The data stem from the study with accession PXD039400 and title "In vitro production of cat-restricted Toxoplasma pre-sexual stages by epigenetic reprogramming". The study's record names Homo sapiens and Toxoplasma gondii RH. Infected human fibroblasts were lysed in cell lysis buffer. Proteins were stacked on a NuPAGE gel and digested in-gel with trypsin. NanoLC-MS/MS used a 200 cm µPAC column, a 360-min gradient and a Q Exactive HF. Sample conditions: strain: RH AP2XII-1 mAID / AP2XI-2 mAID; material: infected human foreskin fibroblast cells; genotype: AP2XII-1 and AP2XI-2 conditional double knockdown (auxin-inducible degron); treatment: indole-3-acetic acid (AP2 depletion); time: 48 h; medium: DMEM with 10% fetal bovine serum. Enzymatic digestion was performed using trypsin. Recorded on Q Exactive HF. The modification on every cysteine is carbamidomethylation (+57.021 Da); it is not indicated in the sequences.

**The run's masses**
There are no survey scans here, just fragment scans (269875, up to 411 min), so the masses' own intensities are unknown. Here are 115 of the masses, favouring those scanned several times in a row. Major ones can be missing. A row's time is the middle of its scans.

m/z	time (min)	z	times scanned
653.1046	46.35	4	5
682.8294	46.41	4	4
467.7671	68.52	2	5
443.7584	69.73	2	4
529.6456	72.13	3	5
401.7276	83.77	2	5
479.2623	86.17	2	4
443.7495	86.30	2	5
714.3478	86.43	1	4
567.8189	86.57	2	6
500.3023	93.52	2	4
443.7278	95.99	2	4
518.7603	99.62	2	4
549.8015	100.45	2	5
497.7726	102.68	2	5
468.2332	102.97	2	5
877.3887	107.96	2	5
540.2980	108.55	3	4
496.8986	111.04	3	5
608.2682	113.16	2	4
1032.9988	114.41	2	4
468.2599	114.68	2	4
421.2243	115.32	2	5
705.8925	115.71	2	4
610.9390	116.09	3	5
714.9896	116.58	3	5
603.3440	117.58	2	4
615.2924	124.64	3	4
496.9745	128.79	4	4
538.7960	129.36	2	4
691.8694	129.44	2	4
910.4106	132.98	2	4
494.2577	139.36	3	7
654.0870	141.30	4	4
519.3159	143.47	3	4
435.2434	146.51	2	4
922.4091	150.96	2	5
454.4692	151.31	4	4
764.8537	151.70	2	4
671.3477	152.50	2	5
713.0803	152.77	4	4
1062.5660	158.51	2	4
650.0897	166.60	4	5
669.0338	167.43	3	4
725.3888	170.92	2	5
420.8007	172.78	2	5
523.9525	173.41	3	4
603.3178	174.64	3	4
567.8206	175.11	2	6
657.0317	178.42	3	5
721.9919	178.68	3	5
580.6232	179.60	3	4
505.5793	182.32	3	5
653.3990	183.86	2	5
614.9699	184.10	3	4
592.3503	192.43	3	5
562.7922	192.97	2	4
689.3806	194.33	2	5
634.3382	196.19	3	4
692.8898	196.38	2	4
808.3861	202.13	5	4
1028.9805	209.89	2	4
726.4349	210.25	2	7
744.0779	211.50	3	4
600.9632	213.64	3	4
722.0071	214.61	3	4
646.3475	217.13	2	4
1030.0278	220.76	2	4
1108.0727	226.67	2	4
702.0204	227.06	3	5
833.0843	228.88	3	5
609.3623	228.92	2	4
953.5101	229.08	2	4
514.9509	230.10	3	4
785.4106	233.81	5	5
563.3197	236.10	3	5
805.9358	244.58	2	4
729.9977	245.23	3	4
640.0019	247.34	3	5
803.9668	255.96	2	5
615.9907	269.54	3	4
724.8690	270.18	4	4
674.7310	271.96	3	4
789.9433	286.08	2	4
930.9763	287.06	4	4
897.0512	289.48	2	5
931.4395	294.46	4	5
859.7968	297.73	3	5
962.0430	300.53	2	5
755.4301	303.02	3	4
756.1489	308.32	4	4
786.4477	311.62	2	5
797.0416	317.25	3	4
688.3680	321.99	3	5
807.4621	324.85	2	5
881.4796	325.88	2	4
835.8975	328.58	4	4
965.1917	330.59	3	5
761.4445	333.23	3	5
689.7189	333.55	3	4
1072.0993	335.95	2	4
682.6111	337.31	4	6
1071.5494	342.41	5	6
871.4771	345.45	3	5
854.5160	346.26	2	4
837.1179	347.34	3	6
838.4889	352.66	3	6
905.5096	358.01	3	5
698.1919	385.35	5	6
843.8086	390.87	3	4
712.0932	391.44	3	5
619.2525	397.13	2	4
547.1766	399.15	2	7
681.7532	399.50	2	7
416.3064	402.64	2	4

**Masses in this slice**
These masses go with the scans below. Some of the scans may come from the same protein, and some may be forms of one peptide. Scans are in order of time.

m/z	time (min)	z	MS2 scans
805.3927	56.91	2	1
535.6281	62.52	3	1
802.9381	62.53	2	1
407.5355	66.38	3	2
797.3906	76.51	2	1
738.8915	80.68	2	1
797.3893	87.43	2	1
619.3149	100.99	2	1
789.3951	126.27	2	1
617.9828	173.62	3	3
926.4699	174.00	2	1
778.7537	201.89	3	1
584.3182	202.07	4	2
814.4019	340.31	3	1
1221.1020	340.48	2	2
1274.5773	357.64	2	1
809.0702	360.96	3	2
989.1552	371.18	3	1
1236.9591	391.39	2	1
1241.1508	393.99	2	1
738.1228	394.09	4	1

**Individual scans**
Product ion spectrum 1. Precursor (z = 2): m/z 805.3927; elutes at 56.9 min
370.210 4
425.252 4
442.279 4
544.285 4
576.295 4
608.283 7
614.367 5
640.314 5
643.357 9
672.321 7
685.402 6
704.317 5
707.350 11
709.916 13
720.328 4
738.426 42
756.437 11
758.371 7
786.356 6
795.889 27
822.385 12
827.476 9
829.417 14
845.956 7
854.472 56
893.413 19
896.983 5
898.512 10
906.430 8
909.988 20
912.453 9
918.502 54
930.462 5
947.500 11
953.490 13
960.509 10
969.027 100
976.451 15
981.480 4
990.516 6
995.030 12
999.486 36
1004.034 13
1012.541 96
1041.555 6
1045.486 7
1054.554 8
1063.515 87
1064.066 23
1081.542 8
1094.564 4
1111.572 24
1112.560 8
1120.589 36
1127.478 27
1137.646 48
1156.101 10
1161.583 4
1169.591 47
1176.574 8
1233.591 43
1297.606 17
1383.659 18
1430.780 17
Sequences that fit: {"ALQGLSM[Oxidation]ADVNM[Oxidation]TAR": "90%"}
Assigned peaks: y5 = 608.283, y6 = 707.350, y7 = 822.385, y8 = 893.413, y10 = 1127.478, y12 = 1297.606, b4 = 370.210, y5-CH4SO = 544.285, y6-CH4SO = 643.357, y8-CH4SO = 829.417, y9-CH4SO = 976.451, y11-CH4SO = 1176.574, y12-CH4SO = 1233.591, y13-H2O^2+ = 704.317

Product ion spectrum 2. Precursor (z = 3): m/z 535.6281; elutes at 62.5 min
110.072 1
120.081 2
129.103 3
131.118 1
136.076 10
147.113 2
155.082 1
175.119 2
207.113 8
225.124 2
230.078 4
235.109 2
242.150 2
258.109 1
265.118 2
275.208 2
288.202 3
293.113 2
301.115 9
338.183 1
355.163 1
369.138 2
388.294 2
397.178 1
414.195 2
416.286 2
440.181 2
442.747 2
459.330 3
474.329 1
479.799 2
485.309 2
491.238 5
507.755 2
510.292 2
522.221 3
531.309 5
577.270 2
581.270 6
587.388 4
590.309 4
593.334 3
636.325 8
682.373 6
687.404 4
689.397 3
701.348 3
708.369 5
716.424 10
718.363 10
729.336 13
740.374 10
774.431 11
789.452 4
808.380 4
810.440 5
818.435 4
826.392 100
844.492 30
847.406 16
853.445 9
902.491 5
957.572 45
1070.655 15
Sequences that fit: {"AYNDALIQEQALKK": "99%"}
Assigned peaks: y1 = 147.113, y2 = 275.208, y3 = 388.294, y4 = 459.330, y5 = 587.388, y6 = 716.424, y7 = 844.492, y8 = 957.572, y9 = 1070.655, b2 = 235.109, y1-H2O = 129.103, a2 = 207.113, int NDA = 301.115, Imm-Y = 136.076

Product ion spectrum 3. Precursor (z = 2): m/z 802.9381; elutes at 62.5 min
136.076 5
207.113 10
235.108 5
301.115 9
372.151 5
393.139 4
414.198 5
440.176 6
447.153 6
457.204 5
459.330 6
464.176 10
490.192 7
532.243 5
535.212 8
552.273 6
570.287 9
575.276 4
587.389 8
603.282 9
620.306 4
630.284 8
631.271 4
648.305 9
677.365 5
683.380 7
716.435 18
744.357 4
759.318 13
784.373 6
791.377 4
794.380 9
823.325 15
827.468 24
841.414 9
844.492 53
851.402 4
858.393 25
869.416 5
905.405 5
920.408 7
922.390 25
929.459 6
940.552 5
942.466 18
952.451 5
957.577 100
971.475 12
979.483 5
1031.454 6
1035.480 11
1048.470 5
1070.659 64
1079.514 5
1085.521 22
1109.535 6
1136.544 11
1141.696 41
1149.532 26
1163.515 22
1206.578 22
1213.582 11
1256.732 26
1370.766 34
The same neutral mass as scan 2, at another charge and at about the same time. Recurring here: that scan's b2, y4, y5, y6, y7, y8 and y9.
Sequences that fit: {"AYNDALIQEQALKK": "99%"}
Assigned peaks: y4 = 459.330, y5 = 587.389, y6 = 716.435, y7 = 844.492, y8 = 957.577, y9 = 1070.659, y10 = 1141.696, y11 = 1256.732, y12 = 1370.766, b2 = 235.108, b4 = 464.176, b5 = 535.212, b6 = 648.305, y7-NH3 = 827.468, y8-NH3 = 940.552, b4-NH3 = 447.153, b6-H2O = 630.284, b6-NH3 = 631.271, b7-NH3 = 744.357, a2 = 207.113, a6 = 620.306, int NDA = 301.115, int YND = 393.139, int NDAL = 414.198, int QEQA = 457.204, Imm-Y = 136.076

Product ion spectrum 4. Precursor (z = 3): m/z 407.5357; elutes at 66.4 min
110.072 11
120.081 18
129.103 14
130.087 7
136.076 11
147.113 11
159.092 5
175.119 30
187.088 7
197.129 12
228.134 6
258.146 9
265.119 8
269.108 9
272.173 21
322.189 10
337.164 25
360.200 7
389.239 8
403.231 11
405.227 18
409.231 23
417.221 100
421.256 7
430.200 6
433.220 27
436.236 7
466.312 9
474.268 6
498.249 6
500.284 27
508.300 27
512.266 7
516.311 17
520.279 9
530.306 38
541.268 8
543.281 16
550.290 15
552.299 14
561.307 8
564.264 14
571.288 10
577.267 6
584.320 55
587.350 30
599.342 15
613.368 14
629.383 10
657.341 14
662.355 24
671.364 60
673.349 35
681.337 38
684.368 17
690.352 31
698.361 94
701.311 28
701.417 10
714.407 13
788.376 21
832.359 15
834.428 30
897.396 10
Sequences that fit: {"[Gln->pyro-Glu]-QLAHMHMIEK": "99%"}
Assigned peaks: y1 = 147.113, y3 = 389.239, y4 = 520.279, y5 = 657.341, y6 = 788.376, b4 = 433.220, b5 = 564.264, b6 = 701.311, b7 = 832.359, y1-H2O = 129.103, y1-NH3 = 130.087, y2-H2O = 258.146, a2 = 197.129, a4 = 405.227, Imm-H = 110.072
Probable co-eluting peptide: AWEYYVHPR, 3+, precursor 407.54. Ions: y1 = 175.119, y2 = 272.173, y3 = 409.231, y4 = 508.300, y5 = 671.364, y6 = 834.428

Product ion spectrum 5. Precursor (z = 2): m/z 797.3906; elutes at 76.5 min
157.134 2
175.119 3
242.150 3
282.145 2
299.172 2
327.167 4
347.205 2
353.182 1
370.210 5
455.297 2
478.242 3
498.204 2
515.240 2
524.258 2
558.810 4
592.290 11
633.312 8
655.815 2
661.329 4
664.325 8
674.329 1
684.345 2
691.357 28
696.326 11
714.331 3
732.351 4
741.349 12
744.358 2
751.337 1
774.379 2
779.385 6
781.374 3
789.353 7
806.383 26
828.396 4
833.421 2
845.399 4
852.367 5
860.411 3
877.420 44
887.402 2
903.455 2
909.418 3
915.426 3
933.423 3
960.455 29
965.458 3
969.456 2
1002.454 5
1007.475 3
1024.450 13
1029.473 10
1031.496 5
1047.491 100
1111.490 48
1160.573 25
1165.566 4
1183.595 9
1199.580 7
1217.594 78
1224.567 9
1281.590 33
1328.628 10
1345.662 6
Against scan 1, this peptide measures about 16.00 Da lighter. The peaks in common include that scan's b4. Shifted by that mass: scan 1's y5 to 592.290, y6 to 691.357, y7 to 806.383, y8 to 877.420, y10 to 1111.490.
Sequences that fit: {"ALQGLSM[Oxidation]ADVNMTAR": "99%"}
Assigned peaks: y1 = 175.119, y3 = 347.205, y4 = 478.242, y5 = 592.290, y6 = 691.357, y7 = 806.383, y8 = 877.420, y9 = 1024.450, y10 = 1111.490, y11 = 1224.567, y12 = 1281.590, b4 = 370.210, y6-NH3 = 674.329, y7-NH3 = 789.353, y9-CH4SO = 960.455, y10-CH4SO = 1047.491, y11-CH4SO = 1160.573, y12-CH4SO = 1217.594, y13-CH4SO = 1345.662, y13-H2O^2+ = 696.326, b4-NH3 = 353.182, a2 = 157.134, int LQG = 299.172

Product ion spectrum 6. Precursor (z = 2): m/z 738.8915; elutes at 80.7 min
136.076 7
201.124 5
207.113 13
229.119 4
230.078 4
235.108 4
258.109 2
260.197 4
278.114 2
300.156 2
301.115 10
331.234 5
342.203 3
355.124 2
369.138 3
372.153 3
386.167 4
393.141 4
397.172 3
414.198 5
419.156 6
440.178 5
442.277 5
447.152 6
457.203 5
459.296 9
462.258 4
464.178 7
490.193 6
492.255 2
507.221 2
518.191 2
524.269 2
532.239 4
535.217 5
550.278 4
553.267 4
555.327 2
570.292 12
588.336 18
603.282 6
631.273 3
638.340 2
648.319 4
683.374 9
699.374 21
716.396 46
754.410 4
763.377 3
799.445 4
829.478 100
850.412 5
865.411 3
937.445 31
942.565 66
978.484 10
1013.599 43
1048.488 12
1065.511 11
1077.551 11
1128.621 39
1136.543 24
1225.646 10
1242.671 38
Relative to scan 3, this peptide measures about 128.09 Da lighter. Recurring here: that scan's b2, b4 and b5. Moved by the same mass: scan 3's y4 to 331.234 (y3 here), y5 to 459.296 (y4 here), y6 to 588.336 (y5 here), y7 to 716.396 (y6 here), y8 to 829.478 (y7 here).
Sequences that fit: {"AYNDALIQEQALK": "99%"}
Assigned peaks: y2 = 260.197, y3 = 331.234, y4 = 459.296, y5 = 588.336, y6 = 716.396, y7 = 829.478, y8 = 942.565, y9 = 1013.599, y10 = 1128.621, y11 = 1242.671, b2 = 235.108, b4 = 464.178, b5 = 535.217, y6-NH3 = 699.374, y11-NH3 = 1225.646, b4-NH3 = 447.152, b5-NH3 = 518.191, b6-NH3 = 631.273, a2 = 207.113, a5 = 507.221, int ND = 230.078, int QE = 258.109, int YN = 278.114, int DAL = 300.156, int NDA = 301.115, int QEQ = 386.167, int YND = 393.141, int NDAL = 414.198, int QEQA = 457.203, Imm-Y = 136.076

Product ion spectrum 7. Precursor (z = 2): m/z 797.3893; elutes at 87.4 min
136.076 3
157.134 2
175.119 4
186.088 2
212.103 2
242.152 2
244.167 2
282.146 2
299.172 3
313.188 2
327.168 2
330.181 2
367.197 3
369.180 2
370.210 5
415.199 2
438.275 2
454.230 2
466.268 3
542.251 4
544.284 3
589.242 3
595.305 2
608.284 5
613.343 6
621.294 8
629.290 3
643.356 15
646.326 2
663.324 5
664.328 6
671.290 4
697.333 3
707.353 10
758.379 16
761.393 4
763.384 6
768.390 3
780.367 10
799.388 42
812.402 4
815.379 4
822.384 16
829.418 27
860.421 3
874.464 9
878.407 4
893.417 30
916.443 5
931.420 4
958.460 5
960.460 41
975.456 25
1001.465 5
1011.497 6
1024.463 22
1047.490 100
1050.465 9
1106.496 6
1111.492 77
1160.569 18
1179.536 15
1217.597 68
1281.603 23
The same precursor as scan 5, but 11 min later. A modification may sit on another residue here, which would move the fragments between the two sites. Shared peaks include scan 5's b4, y1, y9, y10 and y12.
Sequences that fit: {"ALQGLSMADVNM[Oxidation]TAR": "99%"}
Assigned peaks: y1 = 175.119, y5 = 608.284, y6 = 707.353, y7 = 822.384, y8 = 893.417, y9 = 1024.463, y10 = 1111.492, y12 = 1281.603, b3 = 313.188, b4 = 370.210, y3-NH3 = 330.181, y5-CH4SO = 544.284, y6-CH4SO = 643.356, y7-CH4SO = 758.379, y8-CH4SO = 829.418, y9-CH4SO = 960.460, y10-CH4SO = 1047.490, y11-CH4SO = 1160.569, y12-CH4SO = 1217.597, b5-NH3 = 466.268, a2 = 157.134, int LQG = 299.172

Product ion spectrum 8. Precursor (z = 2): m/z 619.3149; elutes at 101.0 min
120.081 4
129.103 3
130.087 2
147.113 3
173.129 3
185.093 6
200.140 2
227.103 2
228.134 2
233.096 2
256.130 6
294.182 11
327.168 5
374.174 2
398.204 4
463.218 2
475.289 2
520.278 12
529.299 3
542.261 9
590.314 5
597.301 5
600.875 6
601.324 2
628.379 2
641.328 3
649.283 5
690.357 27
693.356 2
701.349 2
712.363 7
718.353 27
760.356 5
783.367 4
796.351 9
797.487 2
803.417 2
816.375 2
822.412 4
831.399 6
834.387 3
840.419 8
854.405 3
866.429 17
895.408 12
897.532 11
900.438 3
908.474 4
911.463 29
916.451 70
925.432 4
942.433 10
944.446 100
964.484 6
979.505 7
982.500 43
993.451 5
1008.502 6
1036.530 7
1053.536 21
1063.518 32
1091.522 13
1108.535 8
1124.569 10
Against scan 4, the neutral mass is about 17.03 Da heavier. Recurring here: scan 4's y1 and y4. Shifted by that mass: that scan's b6 to 718.353.
Sequences that fit: {"QLAHMHMIEK": "70%"}
Assigned peaks: y1 = 147.113, y4 = 520.278, y7 = 925.432, y7^2+ = 463.218, b6 = 718.353, b9 = 1091.522, y1-H2O = 129.103, y1-NH3 = 130.087, b8-H2O = 944.446, a9 = 1063.518, int MIE = 374.174

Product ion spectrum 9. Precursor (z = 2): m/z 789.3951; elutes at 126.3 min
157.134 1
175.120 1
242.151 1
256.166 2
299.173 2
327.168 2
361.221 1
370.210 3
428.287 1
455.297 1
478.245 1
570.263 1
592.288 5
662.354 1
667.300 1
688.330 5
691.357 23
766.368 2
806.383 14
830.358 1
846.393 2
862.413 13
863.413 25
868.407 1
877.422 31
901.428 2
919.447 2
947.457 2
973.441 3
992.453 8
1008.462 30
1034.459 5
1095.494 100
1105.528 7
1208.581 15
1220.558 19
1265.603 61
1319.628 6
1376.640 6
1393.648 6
Against scan 7, this peptide measures about 15.99 Da lighter. Recurring here: that scan's b4 and y1. Moved by the same mass: that scan's y5 to 592.288, y6 to 691.357, y7 to 806.383, y8 to 877.422, y9 to 1008.462.
Sequences that fit: {"ALQGLSMADVNMTAR": "99%"}
Assigned peaks: y1 = 175.120, y4 = 478.245, y5 = 592.288, y6 = 691.357, y7 = 806.383, y8 = 877.422, y9 = 1008.462, y10 = 1095.494, y11 = 1208.581, y12 = 1265.603, y13 = 1393.648, b4 = 370.210, y13-NH3 = 1376.640, y13-H2O^2+ = 688.330, a2 = 157.134, int LQ = 242.151, int LQG = 299.173

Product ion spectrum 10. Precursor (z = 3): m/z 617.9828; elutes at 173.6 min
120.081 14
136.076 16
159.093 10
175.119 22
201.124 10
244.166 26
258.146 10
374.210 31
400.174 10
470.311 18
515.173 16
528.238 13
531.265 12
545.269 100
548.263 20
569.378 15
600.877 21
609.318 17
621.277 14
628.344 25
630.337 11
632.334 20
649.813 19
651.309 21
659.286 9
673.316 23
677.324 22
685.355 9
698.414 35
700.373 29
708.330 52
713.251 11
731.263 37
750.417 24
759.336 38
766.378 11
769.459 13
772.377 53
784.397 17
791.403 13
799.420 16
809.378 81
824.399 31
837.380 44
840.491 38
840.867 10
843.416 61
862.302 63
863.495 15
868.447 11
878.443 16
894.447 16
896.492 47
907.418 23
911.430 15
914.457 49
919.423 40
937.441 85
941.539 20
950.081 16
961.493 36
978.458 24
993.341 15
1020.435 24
Sequences that fit: {"CLGSLVATLQTYPGSER": "90%"}
Assigned peaks: y1 = 175.119, y5 = 545.269, y6 = 708.330, y7 = 809.378, y8 = 937.441, b5 = 531.265, b6 = 630.337, y5-NH3 = 528.238, y8-H2O = 919.423, b8-H2O = 784.397, int LGS = 258.146, Imm-Y = 136.076

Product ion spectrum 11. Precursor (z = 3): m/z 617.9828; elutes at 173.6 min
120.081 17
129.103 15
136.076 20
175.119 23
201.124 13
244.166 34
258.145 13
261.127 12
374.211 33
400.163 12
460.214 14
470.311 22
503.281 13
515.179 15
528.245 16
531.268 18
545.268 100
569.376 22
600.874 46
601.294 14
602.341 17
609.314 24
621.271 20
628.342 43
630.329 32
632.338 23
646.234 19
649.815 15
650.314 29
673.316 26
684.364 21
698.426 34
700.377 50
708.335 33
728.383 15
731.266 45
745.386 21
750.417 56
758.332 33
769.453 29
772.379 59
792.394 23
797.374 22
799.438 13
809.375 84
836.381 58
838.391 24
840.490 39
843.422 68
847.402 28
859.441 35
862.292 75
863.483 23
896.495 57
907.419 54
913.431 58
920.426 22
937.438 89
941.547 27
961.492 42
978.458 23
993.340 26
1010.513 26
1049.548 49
Same precursor as scan 10 and at about the same time. Shared peaks include scan 10's b5, b6, y1, y5, y6, y7 and y8.
Sequences that fit: {"CLGSLVATLQTYPGSER": "90%"}
Assigned peaks: y1 = 175.119, y5 = 545.268, y6 = 708.335, y7 = 809.375, y8 = 937.438, b5 = 531.268, b6 = 630.329, y5-NH3 = 528.245, y8-NH3 = 920.426, y8-H2O^2+ = 460.214, b4-H2O = 400.163, int LGS = 258.145, Imm-Y = 136.076

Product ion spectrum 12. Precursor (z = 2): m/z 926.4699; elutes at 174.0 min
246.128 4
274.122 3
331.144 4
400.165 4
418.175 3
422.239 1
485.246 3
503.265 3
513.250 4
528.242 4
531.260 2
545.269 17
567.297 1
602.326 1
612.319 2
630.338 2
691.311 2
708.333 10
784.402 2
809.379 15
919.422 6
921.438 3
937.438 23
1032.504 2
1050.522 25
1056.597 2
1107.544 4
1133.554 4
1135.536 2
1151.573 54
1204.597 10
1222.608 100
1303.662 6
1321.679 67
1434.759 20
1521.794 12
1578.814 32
Same neutral mass as scan 10, in a different charge state and at about the same time. Shared peaks include that scan's b5, y5, y6, y7 and y8.
Sequences that fit: {"CLGSLVATLQTYPGSER": "99%"}
Assigned peaks: y5 = 545.269, y6 = 708.333, y7 = 809.379, y8 = 937.438, y9 = 1050.522, y10 = 1151.573, y11 = 1222.608, y12 = 1321.679, y13 = 1434.759, y14 = 1521.794, y15 = 1578.814, b2 = 274.122, b3 = 331.144, b4 = 418.175, b5 = 531.260, y5-NH3 = 528.242, y6-NH3 = 691.311, y8-H2O = 919.422, y9-H2O = 1032.504, y10-H2O = 1133.554, y11-H2O = 1204.597, y12-H2O = 1303.662, b4-H2O = 400.165, b5-H2O = 513.250, b6-H2O = 612.319, b8-H2O = 784.402, a2 = 246.128, a5 = 503.265

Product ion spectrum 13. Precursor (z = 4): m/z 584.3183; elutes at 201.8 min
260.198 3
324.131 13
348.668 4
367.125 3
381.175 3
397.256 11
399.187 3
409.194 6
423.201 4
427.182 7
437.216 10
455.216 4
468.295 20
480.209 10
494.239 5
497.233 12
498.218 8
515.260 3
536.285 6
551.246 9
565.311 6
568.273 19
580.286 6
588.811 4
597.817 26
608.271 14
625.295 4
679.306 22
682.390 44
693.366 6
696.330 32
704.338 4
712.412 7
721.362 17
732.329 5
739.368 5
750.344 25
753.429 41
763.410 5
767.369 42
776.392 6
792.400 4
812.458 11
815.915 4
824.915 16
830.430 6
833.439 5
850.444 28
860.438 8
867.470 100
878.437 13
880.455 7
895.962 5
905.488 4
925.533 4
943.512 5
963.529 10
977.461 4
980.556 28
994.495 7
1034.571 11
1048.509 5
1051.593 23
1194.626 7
Sequences that fit: {"LAVFLAAPLEDPRDALQHTEK": "90%"}
Assigned peaks: y10 = 1194.626, y10^2+ = 597.817, y11^3+ = 437.216, y13^2+ = 776.392, y14^2+ = 824.915, y15^2+ = 860.438, y16^2+ = 895.962, y4-NH3 = 497.233, y5-NH3 = 625.295, y10-H2O^2+ = 588.811, y14-H2O^2+ = 815.915

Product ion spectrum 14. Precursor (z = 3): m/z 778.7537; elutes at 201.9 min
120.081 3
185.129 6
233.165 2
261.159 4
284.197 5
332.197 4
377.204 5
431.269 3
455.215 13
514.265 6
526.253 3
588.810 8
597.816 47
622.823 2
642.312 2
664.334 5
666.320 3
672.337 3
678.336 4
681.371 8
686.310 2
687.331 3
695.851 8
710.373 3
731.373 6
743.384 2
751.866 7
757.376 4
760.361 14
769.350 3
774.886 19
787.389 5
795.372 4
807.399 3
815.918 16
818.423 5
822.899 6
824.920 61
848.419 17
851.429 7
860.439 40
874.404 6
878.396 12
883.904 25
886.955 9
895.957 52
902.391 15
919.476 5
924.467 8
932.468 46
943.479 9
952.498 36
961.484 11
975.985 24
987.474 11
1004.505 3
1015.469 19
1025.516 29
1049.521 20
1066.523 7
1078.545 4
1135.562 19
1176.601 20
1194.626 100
The same neutral mass as scan 13, at another charge and at about the same time. Recurring here: scan 13's y10, y10^2+, y14^2+, y15^2+ and y16^2+.
Sequences that fit: {"LAVFLAAPLEDPRDALQHTEK": "99%"}
Assigned peaks: y3 = 377.204, y4 = 514.265, y10 = 1194.626, y10^2+ = 597.816, y14^2+ = 824.920, y15^2+ = 860.439, y16^2+ = 895.957, y17^2+ = 952.498, b2 = 185.129, b3 = 284.197, b4 = 431.269, y10-H2O^2+ = 588.810, y14-H2O^2+ = 815.918, y15-H2O^2+ = 851.429, y16-H2O^2+ = 886.955, int FL-CO = 233.165, int FL = 261.159, int FLA = 332.197, int PLED = 455.215, int PRDALQ = 681.371, Imm-F = 120.081

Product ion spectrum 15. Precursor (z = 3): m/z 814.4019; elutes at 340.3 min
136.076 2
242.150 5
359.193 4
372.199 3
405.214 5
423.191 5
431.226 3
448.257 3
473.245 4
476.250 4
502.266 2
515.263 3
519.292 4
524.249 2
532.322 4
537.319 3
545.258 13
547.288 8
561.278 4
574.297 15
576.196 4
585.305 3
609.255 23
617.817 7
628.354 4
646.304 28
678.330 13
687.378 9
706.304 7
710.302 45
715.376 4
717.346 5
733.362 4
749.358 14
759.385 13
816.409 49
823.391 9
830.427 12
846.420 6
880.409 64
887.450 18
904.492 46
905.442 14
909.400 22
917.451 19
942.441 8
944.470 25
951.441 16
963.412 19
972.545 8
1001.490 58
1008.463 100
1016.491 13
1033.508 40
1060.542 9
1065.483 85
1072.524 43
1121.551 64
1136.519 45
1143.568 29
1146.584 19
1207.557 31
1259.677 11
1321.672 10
Sequences that fit: {"AGLYAAMACVLLAAGGAGLTGEM[Oxidation]EK": "99%"}
Assigned peaks: y3 = 423.191, y5 = 609.255, y6 = 710.302, y7 = 823.391, y8 = 880.409, y9 = 951.441, y11 = 1065.483, y12 = 1136.519, y13 = 1207.557, b3 = 242.150, b4 = 405.214, b5 = 476.250, b6 = 547.288, b7 = 678.330, b8 = 749.358, b9 = 909.400, b10 = 1008.463, b11 = 1121.551, y3-CH4SO = 359.193, y5-CH4SO = 545.258, y6-CH4SO = 646.304, y7-CH4SO = 759.385, y8-CH4SO = 816.409, y9-CH4SO = 887.450, y10-CH4SO = 944.470, y11-CH4SO = 1001.490, y11-H2O^2+ = 524.249, y12-CH4SO = 1072.524, y13-CH4SO = 1143.568, a5 = 448.257, a6 = 519.292, Imm-Y = 136.076

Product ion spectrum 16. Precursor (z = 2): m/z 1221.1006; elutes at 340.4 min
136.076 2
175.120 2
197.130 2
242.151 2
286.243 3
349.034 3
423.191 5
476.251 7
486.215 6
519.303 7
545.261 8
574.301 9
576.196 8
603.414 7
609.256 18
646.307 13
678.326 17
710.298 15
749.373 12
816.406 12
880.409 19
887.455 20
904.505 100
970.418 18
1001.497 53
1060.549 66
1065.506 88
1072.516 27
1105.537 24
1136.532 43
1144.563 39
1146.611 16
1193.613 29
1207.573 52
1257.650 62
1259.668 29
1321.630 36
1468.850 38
Same neutral mass as scan 15, at another charge and at about the same time. The peaks in common include scan 15's b8, y3, y5, y6, y8, y11, y12 and y13.
Sequences that fit: {"AGLYAAMACVLLAAGGAGLTGEM[Oxidation]EK": "90%"}
Assigned peaks: y3 = 423.191, y5 = 609.256, y6 = 710.298, y8 = 880.409, y11 = 1065.506, y12 = 1136.532, y13 = 1207.573, b3 = 242.151, b5 = 476.251, b7 = 678.326, b8 = 749.373, y5-CH4SO = 545.261, y6-CH4SO = 646.307, y8-CH4SO = 816.406, y11-CH4SO = 1001.497, Imm-Y = 136.076

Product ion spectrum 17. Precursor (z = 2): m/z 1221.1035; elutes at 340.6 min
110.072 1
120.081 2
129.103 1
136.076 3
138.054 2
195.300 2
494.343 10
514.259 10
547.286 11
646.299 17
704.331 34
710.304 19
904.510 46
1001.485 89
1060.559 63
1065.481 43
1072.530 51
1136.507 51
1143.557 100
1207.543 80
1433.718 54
Same neutral mass as scan 15, in a different charge state and at about the same time. The peaks in common include that scan's b6, y6, y11, y12 and y13.
Sequences that fit: {"AGLYAAMACVLLAAGGAGLTGEM[Oxidation]EK": "90%"}
Assigned peaks: y6 = 710.304, y11 = 1065.481, y12 = 1136.507, y13 = 1207.543, b6 = 547.286, b15 = 1433.718, y1-H2O = 129.103, y6-CH4SO = 646.299, y11-CH4SO = 1001.485, y13-CH4SO = 1143.557, Imm-Y = 136.076

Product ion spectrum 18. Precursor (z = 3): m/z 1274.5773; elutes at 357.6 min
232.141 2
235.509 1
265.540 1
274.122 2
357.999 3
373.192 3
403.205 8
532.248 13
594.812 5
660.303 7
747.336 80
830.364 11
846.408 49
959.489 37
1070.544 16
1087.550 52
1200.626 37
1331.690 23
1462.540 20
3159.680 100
Sequences that fit: {"LCTEATTAIQTDAECADTFCDLMLQLVSQEGNGR picked at isotope +3": "85%"}
Assigned peaks: y2 = 232.141, y4 = 403.205, y5 = 532.248, y6 = 660.303, y7 = 747.336, y8 = 846.408, y9 = 959.489, y10 = 1087.550, y11 = 1200.626, y12 = 1331.690, b2 = 274.122, b8-H2O = 830.364, int MLQ = 373.192

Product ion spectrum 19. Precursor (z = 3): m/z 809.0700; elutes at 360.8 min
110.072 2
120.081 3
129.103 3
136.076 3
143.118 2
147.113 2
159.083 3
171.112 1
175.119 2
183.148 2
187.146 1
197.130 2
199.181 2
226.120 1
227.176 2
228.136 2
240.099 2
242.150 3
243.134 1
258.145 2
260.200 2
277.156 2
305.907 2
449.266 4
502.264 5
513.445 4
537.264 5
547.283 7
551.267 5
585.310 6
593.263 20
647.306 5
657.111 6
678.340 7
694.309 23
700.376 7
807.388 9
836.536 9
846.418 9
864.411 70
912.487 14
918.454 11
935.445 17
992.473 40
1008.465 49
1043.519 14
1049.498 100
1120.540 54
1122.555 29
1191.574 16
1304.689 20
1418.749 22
Relative to scan 15, this peptide measures about 16.00 Da lighter. Shared peaks include that scan's b3, b6, b7 and b10. Moved by the same mass: scan 15's y5 to 593.263, y6 to 694.309, y7 to 807.388, y8 to 864.411, y9 to 935.445.
Sequences that fit: {"AGLYAAMACVLLAAGGAGLTGEMEK": "99%"}
Assigned peaks: y1 = 147.113, y5 = 593.263, y6 = 694.309, y7 = 807.388, y8 = 864.411, y9 = 935.445, y10 = 992.473, y11 = 1049.498, y12 = 1120.540, y13 = 1191.574, b3 = 242.150, b6 = 547.283, b7 = 678.340, b10 = 1008.465, y1-H2O = 129.103, y2-H2O = 258.145, y8-H2O = 846.418, y15-H2O^2+ = 700.376, int GL-CO = 143.118, int GL = 171.112, int LL-CO = 199.181, int LL = 227.176, int LY = 277.156, Imm-Y = 136.076

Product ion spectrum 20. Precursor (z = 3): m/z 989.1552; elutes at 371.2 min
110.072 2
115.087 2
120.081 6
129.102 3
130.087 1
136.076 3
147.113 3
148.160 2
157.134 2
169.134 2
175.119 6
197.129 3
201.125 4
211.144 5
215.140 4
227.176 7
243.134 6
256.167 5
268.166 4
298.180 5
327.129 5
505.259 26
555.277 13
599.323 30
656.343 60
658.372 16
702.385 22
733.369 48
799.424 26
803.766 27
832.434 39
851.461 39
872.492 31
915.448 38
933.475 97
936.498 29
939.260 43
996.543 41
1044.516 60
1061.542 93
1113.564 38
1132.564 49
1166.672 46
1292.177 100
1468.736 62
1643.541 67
Sequences that fit: {"SLM[Oxidation]LQIIETVESGAEDTAQTVDILCGR": "90%"}
Assigned peaks: y1 = 175.119, y4 = 505.259, y6 = 733.369, y7 = 832.434, y8 = 933.475, y9 = 1061.542, y10 = 1132.564, b2 = 201.125, b6 = 702.385, y9-NH3 = 1044.516

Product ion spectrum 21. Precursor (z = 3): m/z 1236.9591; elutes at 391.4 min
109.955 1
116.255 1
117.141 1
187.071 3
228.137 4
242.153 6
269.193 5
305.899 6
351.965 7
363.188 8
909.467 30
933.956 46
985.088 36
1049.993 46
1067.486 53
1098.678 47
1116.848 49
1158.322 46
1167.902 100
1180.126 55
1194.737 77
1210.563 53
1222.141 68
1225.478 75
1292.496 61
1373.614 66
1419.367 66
Sequences that fit: {"QLLQVYGLEETLQGVENLAAYYGEDFGTQLSEK picked at isotope +3": "55%"}
Assigned peaks: y3 = 363.188, y8 = 909.467, y11 = 1210.563, y12 = 1373.614, y19^2+ = 1067.486, b2 = 242.153

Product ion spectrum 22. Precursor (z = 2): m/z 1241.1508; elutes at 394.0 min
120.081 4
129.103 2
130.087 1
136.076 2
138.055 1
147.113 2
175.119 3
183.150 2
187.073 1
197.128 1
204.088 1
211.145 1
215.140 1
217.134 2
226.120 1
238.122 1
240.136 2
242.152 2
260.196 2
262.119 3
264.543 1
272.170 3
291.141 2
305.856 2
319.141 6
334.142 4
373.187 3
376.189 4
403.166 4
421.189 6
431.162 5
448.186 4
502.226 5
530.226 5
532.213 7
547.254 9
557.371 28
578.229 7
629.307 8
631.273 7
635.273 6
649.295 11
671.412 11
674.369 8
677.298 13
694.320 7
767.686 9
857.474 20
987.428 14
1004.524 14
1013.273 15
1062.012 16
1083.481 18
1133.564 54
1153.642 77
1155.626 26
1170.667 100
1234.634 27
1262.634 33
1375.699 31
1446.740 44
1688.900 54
Sequences that fit: {"FNGFEVVLQAIEEFGENPTVIK picked at isotope +1": "85%", "FNGFEVVLQ[Deamidated]AIEEFGENPTVIK": "10%"}
Assigned peaks (best match): y1 = 147.113, y2 = 260.196, y5 = 557.371, y6 = 671.412, y8 = 857.474, y9 = 1004.524, y10 = 1133.564, y11 = 1262.634, y12 = 1375.699, y13 = 1446.740, b2 = 262.119, b3 = 319.141, b6 = 694.320, y1-H2O = 129.103, y1-NH3 = 130.087, b5-NH3 = 578.229, b6-NH3 = 677.298, a3 = 291.141, int GFE = 334.142, int FEV = 376.189, int NGFE = 448.186, Imm-F = 120.081

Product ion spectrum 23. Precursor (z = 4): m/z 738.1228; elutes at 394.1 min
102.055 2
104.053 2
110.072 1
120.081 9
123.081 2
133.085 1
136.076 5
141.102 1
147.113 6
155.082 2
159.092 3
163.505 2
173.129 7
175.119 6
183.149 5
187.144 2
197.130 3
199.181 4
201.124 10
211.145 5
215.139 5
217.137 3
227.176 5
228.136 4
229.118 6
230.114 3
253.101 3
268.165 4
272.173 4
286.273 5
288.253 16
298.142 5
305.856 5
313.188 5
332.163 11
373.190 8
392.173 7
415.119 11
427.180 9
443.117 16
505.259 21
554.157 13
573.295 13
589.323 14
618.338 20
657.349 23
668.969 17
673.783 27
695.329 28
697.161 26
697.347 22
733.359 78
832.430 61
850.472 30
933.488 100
Compared with scan 20, this peptide measures about 15.98 Da lighter. Recurring here: that scan's b2, y1, y4, y6, y7 and y8.
Sequences that fit: {"SLMLQIIETVESGAEDTAQTVDILCGR": "90%"}
Assigned peaks: y1 = 175.119, y3 = 392.173, y4 = 505.259, y5 = 618.338, y6 = 733.359, y7 = 832.430, y8 = 933.488, b2 = 201.124, b3 = 332.163, a2 = 173.129, int II-CO = 199.181, int II = 227.176, int VE = 229.118, int QT = 230.114, int MLQ = 373.190, Imm-E = 102.055, Imm-M = 104.053

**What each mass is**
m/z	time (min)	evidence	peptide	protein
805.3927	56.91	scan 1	ALQGLSM[Oxidation]ADVNM[Oxidation]TAR	Anonymous antigen-1 (A0A125YHE8)
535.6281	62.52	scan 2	AYNDALIQEQALKK	Anonymous antigen-1 (A0A125YHE8)
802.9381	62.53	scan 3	AYNDALIQEQALKK	Anonymous antigen-1 (A0A125YHE8)
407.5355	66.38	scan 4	[Gln->pyro-Glu]-QLAHMHMIEK	Anonymous antigen-1 (A0A125YHE8)
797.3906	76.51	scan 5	ALQGLSM[Oxidation]ADVNMTAR	Anonymous antigen-1 (A0A125YHE8)
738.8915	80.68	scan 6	AYNDALIQEQALK	Anonymous antigen-1 (A0A125YHE8)
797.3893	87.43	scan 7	ALQGLSMADVNM[Oxidation]TAR	Anonymous antigen-1 (A0A125YHE8)
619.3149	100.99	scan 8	QLAHMHMIEK (uncertain)	Anonymous antigen-1 (A0A125YHE8), if the peptide is right
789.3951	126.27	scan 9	ALQGLSMADVNMTAR	Anonymous antigen-1 (A0A125YHE8)
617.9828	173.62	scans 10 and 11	CLGSLVATLQTYPGSER	Anonymous antigen-1 (A0A125YHE8)
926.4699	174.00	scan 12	CLGSLVATLQTYPGSER	Anonymous antigen-1 (A0A125YHE8)
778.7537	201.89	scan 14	LAVFLAAPLEDPRDALQHTEK	Anonymous antigen-1 (A0A125YHE8)
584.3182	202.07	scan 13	LAVFLAAPLEDPRDALQHTEK	Anonymous antigen-1 (A0A125YHE8)
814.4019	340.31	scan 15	AGLYAAMACVLLAAGGAGLTGEM[Oxidation]EK	Anonymous antigen-1 (A0A125YHE8)
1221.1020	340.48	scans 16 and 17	AGLYAAMACVLLAAGGAGLTGEM[Oxidation]EK	Anonymous antigen-1 (A0A125YHE8)
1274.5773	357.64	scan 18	LCTEATTAIQTDAECADTFCDLMLQLVSQEGNGR picked at isotope +3	Anonymous antigen-1 (A0A125YHE8)
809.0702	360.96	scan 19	AGLYAAMACVLLAAGGAGLTGEMEK	Anonymous antigen-1 (A0A125YHE8)
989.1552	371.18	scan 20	SLM[Oxidation]LQIIETVESGAEDTAQTVDILCGR	Anonymous antigen-1 (A0A125YHE8)
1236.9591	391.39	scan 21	QLLQVYGLEETLQGVENLAAYYGEDFGTQLSEK picked at isotope +3 (uncertain)	Anonymous antigen-1 (A0A125YHE8), if the peptide is right
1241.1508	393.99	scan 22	FNGFEVVLQAIEEFGENPTVIK picked at isotope +1	Anonymous antigen-1 (A0A125YHE8)
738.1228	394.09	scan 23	SLMLQIIETVESGAEDTAQTVDILCGR	Anonymous antigen-1 (A0A125YHE8)

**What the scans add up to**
- Scans 1, 2, 3, 4, 5, 6, 7, 9, 10, 11, 12, 13, 14, 15, 16, 17, 18, 19, 20, 22 and 23: 10 peptides of Anonymous antigen-1 (TGVEG_312630, A0A125YHE8, Toxoplasma gondii). These scans cover residues 1206-1270, 1465-1474, 1480-1493, 1513-1559, 1564-1578 and 1587-1620 of its 2639 residues. Scans 8 and 21 may belong here too.